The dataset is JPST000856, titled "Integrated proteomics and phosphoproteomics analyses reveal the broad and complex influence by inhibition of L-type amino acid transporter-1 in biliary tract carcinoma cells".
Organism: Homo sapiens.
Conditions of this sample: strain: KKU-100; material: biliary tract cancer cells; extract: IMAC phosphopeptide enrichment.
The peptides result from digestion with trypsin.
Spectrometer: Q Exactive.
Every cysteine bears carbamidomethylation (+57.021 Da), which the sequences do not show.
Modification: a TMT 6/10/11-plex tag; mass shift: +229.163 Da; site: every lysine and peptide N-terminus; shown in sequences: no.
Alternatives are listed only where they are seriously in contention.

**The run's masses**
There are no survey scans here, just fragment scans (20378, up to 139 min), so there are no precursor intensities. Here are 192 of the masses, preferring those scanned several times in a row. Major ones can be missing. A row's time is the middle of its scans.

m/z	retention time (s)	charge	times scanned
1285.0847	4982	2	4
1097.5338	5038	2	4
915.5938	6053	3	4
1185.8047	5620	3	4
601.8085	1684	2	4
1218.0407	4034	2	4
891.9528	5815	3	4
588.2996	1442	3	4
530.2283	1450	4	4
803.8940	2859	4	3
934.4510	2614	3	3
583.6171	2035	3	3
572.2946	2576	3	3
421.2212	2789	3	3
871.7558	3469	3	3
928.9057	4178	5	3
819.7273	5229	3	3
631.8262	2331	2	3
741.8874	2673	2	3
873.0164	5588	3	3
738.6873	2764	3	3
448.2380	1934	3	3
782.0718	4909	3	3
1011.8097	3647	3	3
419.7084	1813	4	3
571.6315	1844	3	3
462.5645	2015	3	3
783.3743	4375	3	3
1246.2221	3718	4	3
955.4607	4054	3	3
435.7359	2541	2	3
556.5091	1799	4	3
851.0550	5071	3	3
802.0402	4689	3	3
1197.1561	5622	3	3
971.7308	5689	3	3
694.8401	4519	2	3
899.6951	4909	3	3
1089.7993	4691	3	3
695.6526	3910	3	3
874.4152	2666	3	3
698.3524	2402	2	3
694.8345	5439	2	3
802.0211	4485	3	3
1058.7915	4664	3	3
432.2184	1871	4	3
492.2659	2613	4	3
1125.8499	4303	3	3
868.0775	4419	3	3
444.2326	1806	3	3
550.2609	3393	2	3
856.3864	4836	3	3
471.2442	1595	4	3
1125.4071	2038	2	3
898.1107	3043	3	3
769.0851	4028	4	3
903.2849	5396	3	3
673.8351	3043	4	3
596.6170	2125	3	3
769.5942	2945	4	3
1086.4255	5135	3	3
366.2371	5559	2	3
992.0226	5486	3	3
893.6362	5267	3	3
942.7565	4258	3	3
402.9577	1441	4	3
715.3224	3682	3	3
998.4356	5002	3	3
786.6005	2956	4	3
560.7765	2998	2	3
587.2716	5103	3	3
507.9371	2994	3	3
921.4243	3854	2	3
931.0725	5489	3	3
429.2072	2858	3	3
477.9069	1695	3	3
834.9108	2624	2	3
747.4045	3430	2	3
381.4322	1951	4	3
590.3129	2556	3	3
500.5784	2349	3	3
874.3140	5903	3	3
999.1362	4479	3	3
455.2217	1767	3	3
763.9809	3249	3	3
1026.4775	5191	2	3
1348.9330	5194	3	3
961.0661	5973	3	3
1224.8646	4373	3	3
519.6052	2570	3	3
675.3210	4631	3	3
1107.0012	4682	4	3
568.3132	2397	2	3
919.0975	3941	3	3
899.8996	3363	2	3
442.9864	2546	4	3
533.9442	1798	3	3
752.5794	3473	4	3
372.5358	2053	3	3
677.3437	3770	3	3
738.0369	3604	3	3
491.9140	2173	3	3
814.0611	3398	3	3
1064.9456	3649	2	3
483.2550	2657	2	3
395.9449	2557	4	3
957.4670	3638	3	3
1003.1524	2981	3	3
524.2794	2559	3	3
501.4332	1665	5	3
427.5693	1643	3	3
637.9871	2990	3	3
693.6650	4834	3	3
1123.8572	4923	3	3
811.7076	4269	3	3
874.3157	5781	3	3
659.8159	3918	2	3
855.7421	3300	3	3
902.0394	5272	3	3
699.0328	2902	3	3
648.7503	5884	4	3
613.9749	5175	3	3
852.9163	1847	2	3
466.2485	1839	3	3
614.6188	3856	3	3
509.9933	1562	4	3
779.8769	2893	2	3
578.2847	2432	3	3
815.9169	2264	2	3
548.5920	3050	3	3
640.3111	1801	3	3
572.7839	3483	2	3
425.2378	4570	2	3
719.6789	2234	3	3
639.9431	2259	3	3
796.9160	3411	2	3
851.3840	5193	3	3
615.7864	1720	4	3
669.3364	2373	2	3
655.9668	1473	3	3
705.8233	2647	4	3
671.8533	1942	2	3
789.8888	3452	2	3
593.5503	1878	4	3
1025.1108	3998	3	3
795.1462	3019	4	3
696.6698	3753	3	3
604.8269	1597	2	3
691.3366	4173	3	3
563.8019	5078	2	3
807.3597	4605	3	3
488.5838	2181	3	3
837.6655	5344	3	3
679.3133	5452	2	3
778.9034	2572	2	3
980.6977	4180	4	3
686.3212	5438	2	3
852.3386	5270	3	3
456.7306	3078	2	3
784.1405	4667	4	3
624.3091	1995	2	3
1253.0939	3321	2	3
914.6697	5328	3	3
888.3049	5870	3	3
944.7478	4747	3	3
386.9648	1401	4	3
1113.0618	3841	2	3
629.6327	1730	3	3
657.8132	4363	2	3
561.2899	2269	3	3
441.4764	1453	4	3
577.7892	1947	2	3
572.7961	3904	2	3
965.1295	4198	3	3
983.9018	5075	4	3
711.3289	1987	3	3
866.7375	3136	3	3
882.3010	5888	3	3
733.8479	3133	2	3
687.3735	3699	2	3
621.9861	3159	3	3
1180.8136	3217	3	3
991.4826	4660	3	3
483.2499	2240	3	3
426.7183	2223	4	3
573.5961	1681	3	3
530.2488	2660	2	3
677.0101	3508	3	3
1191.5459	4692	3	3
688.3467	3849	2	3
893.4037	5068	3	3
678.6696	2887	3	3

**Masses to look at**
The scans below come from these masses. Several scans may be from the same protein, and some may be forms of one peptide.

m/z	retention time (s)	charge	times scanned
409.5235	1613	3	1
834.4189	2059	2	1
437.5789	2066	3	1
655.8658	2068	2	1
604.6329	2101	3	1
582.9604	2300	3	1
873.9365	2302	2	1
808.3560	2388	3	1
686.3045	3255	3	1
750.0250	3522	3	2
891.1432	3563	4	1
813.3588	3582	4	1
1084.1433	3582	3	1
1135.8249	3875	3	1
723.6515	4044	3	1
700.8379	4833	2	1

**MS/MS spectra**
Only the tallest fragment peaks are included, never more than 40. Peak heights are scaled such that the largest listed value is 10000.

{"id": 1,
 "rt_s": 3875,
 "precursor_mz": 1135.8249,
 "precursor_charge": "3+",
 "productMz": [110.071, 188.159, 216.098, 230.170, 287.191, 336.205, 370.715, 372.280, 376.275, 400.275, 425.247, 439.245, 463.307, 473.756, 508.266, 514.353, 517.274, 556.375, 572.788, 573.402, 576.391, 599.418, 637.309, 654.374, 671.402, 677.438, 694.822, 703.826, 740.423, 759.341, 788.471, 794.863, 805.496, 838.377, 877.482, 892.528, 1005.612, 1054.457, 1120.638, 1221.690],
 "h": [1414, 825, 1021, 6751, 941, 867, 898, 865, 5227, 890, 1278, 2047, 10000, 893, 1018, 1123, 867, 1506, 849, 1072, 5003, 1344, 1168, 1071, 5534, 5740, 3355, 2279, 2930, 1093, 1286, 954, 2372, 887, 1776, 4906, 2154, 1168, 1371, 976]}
Ion assignments: 110.071 = imm(H), 216.098 = internal SQ, 230.170 = intact tag, 287.191 = b1, 336.205 = b4^2, 370.715 = b5-98^2, 372.280 = a2, 376.275 = y1, 400.275 = b2, 439.245 = b6-98^2, 463.307 = y2, 556.375 = b3, 576.391 = y3, 654.374 = b4-17, 671.402 = b4, 677.438 = y4, 740.423 = b5-98, 788.471 = y5-17, 805.496 = y5, 877.482 = b6-98, 892.528 = y6, 1005.612 = y7, 1120.638 = y8, 1221.690 = y9
Interpretation: GLRDS(ph)HS(ph)S(ph)EEDEASSQTDLSQTISK (prob. 20%) / GLRDS(ph)HSS(ph)EEDEAS(ph)SQTDLSQTISK (prob. 15%) / GLRDS(ph)HS(ph)SEEDEAS(ph)SQTDLSQTISK (prob. 15%) / GLRDS(ph)HSSEEDEAS(ph)S(ph)QTDLSQTISK (prob. 15%)

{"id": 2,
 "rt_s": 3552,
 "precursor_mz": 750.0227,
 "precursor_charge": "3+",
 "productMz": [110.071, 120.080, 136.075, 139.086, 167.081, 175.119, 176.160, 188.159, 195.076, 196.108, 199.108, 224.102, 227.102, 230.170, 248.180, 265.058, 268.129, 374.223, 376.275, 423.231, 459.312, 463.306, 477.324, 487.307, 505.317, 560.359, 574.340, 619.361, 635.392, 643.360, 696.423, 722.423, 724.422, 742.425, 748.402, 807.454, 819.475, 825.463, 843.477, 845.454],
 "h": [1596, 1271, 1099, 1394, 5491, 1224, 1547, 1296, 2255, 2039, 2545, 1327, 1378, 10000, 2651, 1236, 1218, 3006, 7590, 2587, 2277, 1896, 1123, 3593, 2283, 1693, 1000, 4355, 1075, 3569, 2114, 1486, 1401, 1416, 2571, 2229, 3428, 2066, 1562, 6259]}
Ion assignments: 199.108 = internal TP, 227.102 = internal PE, 230.170 = intact tag, 265.058 = internal PS(ph), 374.223 = b2, 376.275 = y1, 423.231 = y5^2, 459.312 = a3, 487.307 = b3, 505.317 = y2, 574.340 = b4, 619.361 = y3, 643.360 = b5-98, 742.425 = b6-98, 748.402 = y4, 843.477 = b7-98, 845.454 = y5
Interpretation: GSLSS(ph)VTPS(ph)PTPENEK (prob. 35%) / GSLSSVT(ph)PS(ph)PTPENEK (prob. 25%) / GSLSS(ph)VTPSPT(ph)PENEK (prob. 15%) / GSLSSVT(ph)PSPT(ph)PENEK (prob. 15%)

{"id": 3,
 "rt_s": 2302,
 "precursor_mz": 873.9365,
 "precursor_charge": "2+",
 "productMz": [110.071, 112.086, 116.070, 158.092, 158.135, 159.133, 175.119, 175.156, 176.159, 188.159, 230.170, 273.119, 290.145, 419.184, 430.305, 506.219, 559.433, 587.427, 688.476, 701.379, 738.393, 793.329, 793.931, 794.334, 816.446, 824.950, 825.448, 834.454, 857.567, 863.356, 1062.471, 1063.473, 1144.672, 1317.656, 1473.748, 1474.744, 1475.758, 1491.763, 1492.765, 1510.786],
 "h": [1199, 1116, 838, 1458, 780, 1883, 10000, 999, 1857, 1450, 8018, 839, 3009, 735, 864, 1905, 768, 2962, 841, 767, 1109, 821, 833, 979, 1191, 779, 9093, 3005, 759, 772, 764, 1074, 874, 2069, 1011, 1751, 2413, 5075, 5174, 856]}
Ion assignments: 112.086 = imm(R-17), 158.092 = y1-17, 175.119 = y1, 230.170 = intact tag, 273.119 = y2-17, 290.145 = y2, 419.184 = y3, 506.219 = y4, 559.433 = a1, 587.427 = b1, 688.476 = b2, 793.329 = y7, 824.950 = precursor-98^2, 1062.471 = y10-98
Interpretation: KTVS(ph)ASESEDR (prob. 95%)

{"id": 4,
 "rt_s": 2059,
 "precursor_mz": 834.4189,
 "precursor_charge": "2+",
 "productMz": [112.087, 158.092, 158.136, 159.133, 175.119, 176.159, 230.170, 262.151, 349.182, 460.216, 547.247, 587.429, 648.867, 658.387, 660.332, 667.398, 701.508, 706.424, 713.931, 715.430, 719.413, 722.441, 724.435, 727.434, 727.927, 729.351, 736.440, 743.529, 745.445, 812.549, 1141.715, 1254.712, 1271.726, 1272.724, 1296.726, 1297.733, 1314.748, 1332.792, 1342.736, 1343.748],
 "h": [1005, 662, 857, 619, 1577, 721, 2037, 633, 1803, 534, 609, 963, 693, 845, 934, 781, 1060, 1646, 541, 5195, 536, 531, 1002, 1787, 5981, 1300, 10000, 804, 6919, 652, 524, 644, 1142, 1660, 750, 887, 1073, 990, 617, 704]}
Ion assignments: 112.087 = imm(R-17), 158.092 = y1-17, 175.119 = y1, 230.170 = intact tag, 262.151 = y2, 349.182 = y3, 460.216 = y4-18, 547.247 = y5-98, 587.429 = b1, 660.332 = b6^2, 743.529 = b2, 812.549 = b3-98
Interpretation: KRS(ph)IS(ph)ESSR (prob. 55%) / KRS(ph)ISES(ph)SR (prob. 30%) / KRS(ph)ISESS(ph)R (prob. 5%)

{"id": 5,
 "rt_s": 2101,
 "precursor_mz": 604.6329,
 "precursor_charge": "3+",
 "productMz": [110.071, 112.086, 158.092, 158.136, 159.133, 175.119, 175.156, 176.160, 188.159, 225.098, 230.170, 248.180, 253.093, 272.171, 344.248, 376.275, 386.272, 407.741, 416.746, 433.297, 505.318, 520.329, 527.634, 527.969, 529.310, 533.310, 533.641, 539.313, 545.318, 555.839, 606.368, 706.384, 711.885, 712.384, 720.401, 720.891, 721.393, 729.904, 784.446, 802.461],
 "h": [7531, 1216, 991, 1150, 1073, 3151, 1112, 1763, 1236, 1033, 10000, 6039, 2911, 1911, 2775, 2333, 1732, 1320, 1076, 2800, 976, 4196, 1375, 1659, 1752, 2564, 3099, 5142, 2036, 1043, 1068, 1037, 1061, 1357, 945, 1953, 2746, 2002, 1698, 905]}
Ion assignments: 112.086 = imm(R-17), 230.170 = intact tag, 376.275 = y1, 386.272 = b1, 433.297 = y2, 784.446 = b5-18, 802.461 = b5
Interpretation: RSISESS(ph)RS(ph)GK (prob. 15%) / RS(ph)ISESS(ph)RSGK (prob. 15%) / RSISES(ph)S(ph)RSGK (prob. 10%) / RS(ph)ISESSRS(ph)GK (prob. 10%)

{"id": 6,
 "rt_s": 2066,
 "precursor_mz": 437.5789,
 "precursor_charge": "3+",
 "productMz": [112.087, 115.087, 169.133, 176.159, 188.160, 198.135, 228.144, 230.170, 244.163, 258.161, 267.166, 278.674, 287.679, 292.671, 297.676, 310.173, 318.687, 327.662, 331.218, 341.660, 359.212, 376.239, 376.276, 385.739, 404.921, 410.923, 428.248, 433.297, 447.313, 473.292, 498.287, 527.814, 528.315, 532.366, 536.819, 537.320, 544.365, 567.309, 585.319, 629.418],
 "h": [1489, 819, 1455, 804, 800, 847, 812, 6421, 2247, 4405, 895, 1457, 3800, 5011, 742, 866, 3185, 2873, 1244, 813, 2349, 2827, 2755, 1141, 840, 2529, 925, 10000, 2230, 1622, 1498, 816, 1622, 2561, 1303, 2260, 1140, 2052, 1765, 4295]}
Ion assignments: 112.087 = imm(R-17), 230.170 = intact tag, 258.161 = b2^2, 292.671 = b3-98^2, 331.218 = a1, 341.660 = b3^2, 359.212 = b1, 376.276 = y1, 404.921 = precursor-98^3, 433.297 = y2, 498.287 = b2-17, 532.366 = y3, 629.418 = y4
Interpretation: ERS(ph)PVGK (prob. 99%)

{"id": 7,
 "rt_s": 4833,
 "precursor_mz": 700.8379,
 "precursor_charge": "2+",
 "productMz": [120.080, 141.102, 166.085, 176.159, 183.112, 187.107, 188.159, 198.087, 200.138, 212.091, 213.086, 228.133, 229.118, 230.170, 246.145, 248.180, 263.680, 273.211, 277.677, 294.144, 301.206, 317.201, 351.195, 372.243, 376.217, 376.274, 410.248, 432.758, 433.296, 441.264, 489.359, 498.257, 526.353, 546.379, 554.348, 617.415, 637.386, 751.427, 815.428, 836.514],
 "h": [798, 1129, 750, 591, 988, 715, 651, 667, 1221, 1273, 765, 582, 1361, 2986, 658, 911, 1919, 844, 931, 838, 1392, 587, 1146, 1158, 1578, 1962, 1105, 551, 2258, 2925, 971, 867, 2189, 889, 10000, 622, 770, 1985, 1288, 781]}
Ion assignments: 228.133 = y2-18, 229.118 = y2-17, 230.170 = intact tag, 246.145 = y2, 273.211 = a1, 301.206 = b1, 372.243 = b2, 441.264 = b3-98, 554.348 = b4-98, 815.428 = b6-98
Interpretation: AAS(ph)LM(ox)NLENI (prob. 99%)

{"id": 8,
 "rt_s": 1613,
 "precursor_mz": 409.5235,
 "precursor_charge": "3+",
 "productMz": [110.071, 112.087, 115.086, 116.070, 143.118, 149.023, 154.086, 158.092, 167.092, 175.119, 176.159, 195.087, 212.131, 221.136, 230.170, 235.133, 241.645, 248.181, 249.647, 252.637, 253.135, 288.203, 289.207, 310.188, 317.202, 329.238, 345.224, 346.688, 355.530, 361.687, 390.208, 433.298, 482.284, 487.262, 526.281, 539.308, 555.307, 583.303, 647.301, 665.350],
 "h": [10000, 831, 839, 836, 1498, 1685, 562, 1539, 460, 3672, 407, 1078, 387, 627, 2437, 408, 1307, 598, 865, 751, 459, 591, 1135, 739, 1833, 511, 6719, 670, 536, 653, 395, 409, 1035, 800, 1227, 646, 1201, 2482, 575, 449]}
Ion assignments: 110.071 = imm(H), 112.087 = imm(R-17), 158.092 = y1-17, 167.092 = internal GH-28, 175.119 = y1, 195.087 = internal GH, 230.170 = intact tag, 241.645 = y4^2, 288.203 = y2, 289.207 = a1, 317.202 = b1, 345.224 = y3, 482.284 = y4, 539.308 = y5, 647.301 = b5-98, 665.350 = y7-98
Interpretation: SM(ox)S(ph)GGHGLR (prob. 95%)

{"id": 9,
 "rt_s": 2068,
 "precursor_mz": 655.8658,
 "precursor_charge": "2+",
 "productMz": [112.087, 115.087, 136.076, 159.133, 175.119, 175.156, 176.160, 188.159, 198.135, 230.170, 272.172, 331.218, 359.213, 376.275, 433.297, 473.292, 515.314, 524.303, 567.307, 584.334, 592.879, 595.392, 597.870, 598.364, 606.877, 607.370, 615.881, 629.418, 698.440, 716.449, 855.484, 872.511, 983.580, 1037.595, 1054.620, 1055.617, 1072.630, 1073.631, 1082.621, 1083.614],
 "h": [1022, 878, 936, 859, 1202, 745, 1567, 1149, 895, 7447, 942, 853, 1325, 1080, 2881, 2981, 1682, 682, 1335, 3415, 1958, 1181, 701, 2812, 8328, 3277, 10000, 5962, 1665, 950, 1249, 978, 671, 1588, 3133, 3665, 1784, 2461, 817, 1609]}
Same neutral mass as scan 6, at another charge and at about the same time. Shared peaks include that scan's b1, y1, y2 and y4.
Ion assignments: 112.087 = imm(R-17), 230.170 = intact tag, 331.218 = a1, 359.213 = b1, 376.275 = y1, 433.297 = y2, 515.314 = b2, 584.334 = b3-98, 606.877 = precursor-98^2, 629.418 = y4, 698.440 = y5-98
Interpretation: ERS(ph)PVGK (prob. 99%)

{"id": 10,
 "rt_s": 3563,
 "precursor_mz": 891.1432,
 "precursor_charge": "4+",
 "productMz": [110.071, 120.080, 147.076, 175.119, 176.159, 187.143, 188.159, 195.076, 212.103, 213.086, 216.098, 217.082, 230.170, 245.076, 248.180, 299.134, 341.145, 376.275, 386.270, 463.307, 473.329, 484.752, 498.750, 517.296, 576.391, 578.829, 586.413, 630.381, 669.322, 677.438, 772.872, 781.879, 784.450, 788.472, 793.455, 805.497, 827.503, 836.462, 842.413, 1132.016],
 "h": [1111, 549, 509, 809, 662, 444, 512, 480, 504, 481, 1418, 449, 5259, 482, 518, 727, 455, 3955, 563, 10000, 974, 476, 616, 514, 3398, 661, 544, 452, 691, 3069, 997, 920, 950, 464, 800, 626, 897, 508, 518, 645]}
Ion assignments: 110.071 = imm(H), 216.098 = internal SQ, 217.082 = internal TD, 230.170 = intact tag, 245.076 = internal ED, 376.275 = y1, 386.270 = b1, 463.307 = y2, 517.296 = b7-98^2, 576.391 = y3, 677.438 = y4, 788.472 = y5-17, 805.497 = y5, 827.503 = b5
Interpretation: RGLRDS(ph)HS(ph)S(ph)EEDEASSQTDLSQTISK (prob. 5%) / RGLRDS(ph)HSS(ph)EEDEAS(ph)SQTDLSQTISK (prob. 5%) / RGLRDS(ph)HS(ph)SEEDEAS(ph)SQTDLSQTISK (prob. 5%) / RGLRDS(ph)HSSEEDEAS(ph)S(ph)QTDLSQTISK (prob. 5%)

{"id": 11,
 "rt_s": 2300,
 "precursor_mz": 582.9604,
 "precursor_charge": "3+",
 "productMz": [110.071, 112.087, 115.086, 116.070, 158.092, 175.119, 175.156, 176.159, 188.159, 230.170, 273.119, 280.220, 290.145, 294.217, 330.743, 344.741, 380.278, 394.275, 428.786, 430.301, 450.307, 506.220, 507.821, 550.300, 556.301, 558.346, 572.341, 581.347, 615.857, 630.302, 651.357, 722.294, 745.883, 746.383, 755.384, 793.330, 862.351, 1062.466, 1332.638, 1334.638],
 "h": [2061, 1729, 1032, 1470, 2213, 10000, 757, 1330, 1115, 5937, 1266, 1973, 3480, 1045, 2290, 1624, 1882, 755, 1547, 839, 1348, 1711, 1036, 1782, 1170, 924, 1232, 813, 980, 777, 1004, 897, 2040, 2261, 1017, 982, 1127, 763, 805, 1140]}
The same neutral mass as scan 3, in a different charge state and at about the same time. Shared peaks include scan 3's y1, y2, y4 and y7.
Ion assignments: 112.087 = imm(R-17), 158.092 = y1-17, 175.119 = y1, 230.170 = intact tag, 273.119 = y2-17, 290.145 = y2, 294.217 = b1^2, 344.741 = b2^2, 394.275 = b3^2, 428.786 = b4-98^2, 506.220 = y4, 507.821 = b6-98^2, 550.300 = precursor-98^3, 572.341 = b7-98^2, 615.857 = b8-98^2, 722.294 = y6, 793.330 = y7, 862.351 = y8-98, 1062.466 = y10-98
Interpretation: KTVS(ph)ASESEDR (prob. 99%)

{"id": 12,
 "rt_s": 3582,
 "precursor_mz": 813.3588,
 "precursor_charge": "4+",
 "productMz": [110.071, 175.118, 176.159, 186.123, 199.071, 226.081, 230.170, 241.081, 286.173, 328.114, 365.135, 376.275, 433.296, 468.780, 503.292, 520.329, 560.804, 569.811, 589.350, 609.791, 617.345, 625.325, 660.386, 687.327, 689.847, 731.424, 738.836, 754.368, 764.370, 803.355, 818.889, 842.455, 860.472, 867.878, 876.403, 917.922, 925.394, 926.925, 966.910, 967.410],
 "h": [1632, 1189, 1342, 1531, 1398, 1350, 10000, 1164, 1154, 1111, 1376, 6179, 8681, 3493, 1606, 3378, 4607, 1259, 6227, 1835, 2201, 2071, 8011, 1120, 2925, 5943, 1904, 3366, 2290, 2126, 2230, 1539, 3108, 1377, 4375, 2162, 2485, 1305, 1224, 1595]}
Ion assignments: 230.170 = intact tag, 376.275 = y1, 433.296 = y2, 468.780 = b4^2, 503.292 = b5-98^2, 520.329 = y3, 560.804 = b6-98^2, 589.350 = y4-98, 609.791 = b6^2, 625.325 = b7-98^2, 660.386 = y5-98, 687.327 = y4, 689.847 = b8-98^2, 731.424 = y6-98, 738.836 = b8^2, 754.368 = b9-98^2, 803.355 = b9^2, 818.889 = b10-98^2, 860.472 = y7-98, 867.878 = b10^2, 876.403 = b11-98^2, 925.394 = b11^2, 926.925 = b12-98^2, 966.910 = b12-18^2, 967.410 = b12-17^2
Interpretation: SKFDS(ph)DEEEEDTENVEAAS(ph)SGK (prob. 75%) / S(ph)KFDSDEEEEDTENVEAAS(ph)SGK (prob. 20%)

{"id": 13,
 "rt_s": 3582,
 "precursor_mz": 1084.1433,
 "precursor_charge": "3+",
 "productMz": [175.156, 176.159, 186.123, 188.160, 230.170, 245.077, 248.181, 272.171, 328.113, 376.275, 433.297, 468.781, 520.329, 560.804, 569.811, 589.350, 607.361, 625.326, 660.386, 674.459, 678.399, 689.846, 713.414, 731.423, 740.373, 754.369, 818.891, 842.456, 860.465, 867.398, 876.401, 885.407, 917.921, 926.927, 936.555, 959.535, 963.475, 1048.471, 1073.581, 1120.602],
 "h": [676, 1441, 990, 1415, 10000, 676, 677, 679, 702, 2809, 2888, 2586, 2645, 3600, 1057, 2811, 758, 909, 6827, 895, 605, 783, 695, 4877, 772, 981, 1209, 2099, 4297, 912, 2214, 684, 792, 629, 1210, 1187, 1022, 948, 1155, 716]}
Ion assignments: 230.170 = intact tag, 245.077 = internal DE, 376.275 = y1, 433.297 = y2, 468.781 = b4^2, 520.329 = y3, 560.804 = b6-98^2, 589.350 = y4-98, 625.326 = b7-98^2, 660.386 = y5-98, 674.459 = b2, 689.846 = b8-98^2, 731.423 = y6-98, 754.369 = b9-98^2, 818.891 = b10-98^2, 860.465 = y7-98, 876.401 = b11-98^2, 926.927 = b12-98^2, 936.555 = b4, 959.535 = y8-98, 1048.471 = b14-98^2, 1073.581 = y9-98, 1120.602 = b6-98
Interpretation: SKFDS(ph)DEEEEDTENVEAAS(ph)SGK (prob. 98%)

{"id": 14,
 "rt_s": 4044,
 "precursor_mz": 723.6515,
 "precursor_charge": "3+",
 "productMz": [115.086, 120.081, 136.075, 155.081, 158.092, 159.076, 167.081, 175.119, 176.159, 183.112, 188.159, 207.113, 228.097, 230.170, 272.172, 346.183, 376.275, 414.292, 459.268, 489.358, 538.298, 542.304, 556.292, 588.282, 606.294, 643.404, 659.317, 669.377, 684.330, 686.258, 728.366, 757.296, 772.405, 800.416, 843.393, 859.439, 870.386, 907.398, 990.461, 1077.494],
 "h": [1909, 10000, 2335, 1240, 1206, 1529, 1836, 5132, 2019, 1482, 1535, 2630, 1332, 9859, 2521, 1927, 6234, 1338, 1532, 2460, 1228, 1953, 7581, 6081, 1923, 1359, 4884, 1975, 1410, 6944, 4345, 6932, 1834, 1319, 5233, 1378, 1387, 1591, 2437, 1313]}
Ion assignments: 120.081 = imm(F), 158.092 = y1-17, 159.076 = internal SA, 175.119 = y1, 230.170 = intact tag, 346.183 = y3, 459.268 = y4, 542.304 = y5-64, 588.282 = b4-98, 659.317 = b5-98, 686.258 = b4, 728.366 = y7-64, 757.296 = b5, 772.405 = b6-98, 843.393 = y8-64, 859.439 = b7-98, 870.386 = b6, 907.398 = y8, 990.461 = y9-64, 1077.494 = y10-64
Interpretation: S(ph)SSDALSASFN(deam)GEM(ox)LGNR (prob. 75%) / SS(ph)SDALSASFNGEM(ox)LGNR isolated at M+1 (prob. 5%)

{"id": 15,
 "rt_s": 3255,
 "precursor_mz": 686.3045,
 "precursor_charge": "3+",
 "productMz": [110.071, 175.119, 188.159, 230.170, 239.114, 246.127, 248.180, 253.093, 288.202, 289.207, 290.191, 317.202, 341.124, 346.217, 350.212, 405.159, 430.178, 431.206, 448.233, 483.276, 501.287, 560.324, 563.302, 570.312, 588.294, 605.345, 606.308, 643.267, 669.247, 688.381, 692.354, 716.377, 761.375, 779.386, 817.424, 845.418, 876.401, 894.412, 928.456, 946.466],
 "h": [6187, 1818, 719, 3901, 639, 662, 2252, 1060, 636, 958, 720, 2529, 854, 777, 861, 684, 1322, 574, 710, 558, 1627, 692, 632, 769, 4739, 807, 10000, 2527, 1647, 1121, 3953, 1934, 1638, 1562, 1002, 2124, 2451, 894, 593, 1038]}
Ion assignments: 110.071 = imm(H), 175.119 = y1, 230.170 = intact tag, 239.114 = internal TH, 253.093 = internal HD, 288.202 = y2, 289.207 = a1, 317.202 = b1, 405.159 = internal PFC, 430.178 = y6^2, 431.206 = y3-17, 448.233 = y3, 483.276 = b3-18, 501.287 = b3, 570.312 = b4-18, 688.381 = a5, 692.354 = y5, 716.377 = b5, 761.375 = y6-98, 817.424 = a6, 845.418 = b6, 876.401 = y7-98, 928.456 = b7-18, 946.466 = b7
Interpretation: SPSSQETHDS(ph)PFCLR (prob. 90%) / SPSSQET(ph)HDSPFCLR (prob. 5%)

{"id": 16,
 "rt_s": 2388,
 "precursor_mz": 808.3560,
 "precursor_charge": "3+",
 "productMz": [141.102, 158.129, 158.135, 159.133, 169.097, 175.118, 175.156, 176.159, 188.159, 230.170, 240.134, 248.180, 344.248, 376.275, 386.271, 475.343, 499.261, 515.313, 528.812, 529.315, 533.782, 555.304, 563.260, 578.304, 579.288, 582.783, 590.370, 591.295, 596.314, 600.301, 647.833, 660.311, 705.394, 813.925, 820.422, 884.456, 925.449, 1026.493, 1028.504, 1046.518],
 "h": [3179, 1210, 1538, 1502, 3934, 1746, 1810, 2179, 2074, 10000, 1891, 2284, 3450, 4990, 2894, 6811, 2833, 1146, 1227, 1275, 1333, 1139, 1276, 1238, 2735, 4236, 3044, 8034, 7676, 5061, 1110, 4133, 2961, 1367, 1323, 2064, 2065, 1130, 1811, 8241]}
Ion assignments: 230.170 = intact tag, 376.275 = y1, 386.271 = b1, 475.343 = y2, 515.313 = b2, 590.370 = y3, 705.394 = y4, 820.422 = y5, 1028.504 = y7-18, 1046.518 = y7
Interpretation: RES(ph)RQES(ph)DPEDDDVK (prob. 99%)

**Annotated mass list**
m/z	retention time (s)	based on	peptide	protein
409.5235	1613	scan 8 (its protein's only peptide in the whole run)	SM(ox)S(ph)GGHGLR	TSC2 (rests on one peptide)
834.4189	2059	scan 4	KRS(ph)IS(ph)ESSR (site uncertain)	PNN
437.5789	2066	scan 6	ERS(ph)PVGK	TOR1AIP1
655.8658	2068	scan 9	ERS(ph)PVGK	TOR1AIP1
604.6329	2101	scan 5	RSISESS(ph)RS(ph)GK (only a guess)	PNN, if the peptide is right
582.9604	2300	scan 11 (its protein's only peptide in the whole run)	KTVS(ph)ASESEDR	CCPG1 (rests on one peptide)
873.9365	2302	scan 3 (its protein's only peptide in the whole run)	KTVS(ph)ASESEDR	CCPG1 (rests on one peptide)
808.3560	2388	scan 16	RES(ph)RQES(ph)DPEDDDVK	PNN
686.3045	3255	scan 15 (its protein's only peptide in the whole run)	SPSSQETHDS(ph)PFCLR (site uncertain)	DEPTOR (rests on one peptide)
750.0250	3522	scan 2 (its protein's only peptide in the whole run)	GSLSS(ph)VTPS(ph)PTPENEK (site uncertain)	APBB2 (rests on one peptide)
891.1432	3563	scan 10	RGLRDS(ph)HS(ph)S(ph)EEDEASSQTDLSQTISK (only a guess)	TOR1AIP1, if the peptide is right
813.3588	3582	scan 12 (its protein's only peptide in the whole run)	SKFDS(ph)DEEEEDTENVEAAS(ph)SGK (site uncertain)	PNISR (rests on one peptide)
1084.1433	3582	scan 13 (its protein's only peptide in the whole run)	SKFDS(ph)DEEEEDTENVEAAS(ph)SGK	PNISR (rests on one peptide)
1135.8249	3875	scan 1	GLRDS(ph)HS(ph)S(ph)EEDEASSQTDLSQTISK (only a guess)	TOR1AIP1, if the peptide is right
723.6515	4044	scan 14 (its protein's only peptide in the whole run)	S(ph)SSDALSASFN(deam)GEM(ox)LGNR (modification uncertain)	ARHGAP32 (rests on one peptide)
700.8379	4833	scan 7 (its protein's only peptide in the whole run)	AAS(ph)LM(ox)NLENI	SCLT1 (rests on one peptide)

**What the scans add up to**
- Scans 4 and 16: 2 peptides of Pinin (PNN, Q9H307). These scans cover residues 94-108 and 688-696 of its 717 residues. Scan 5 may belong here too.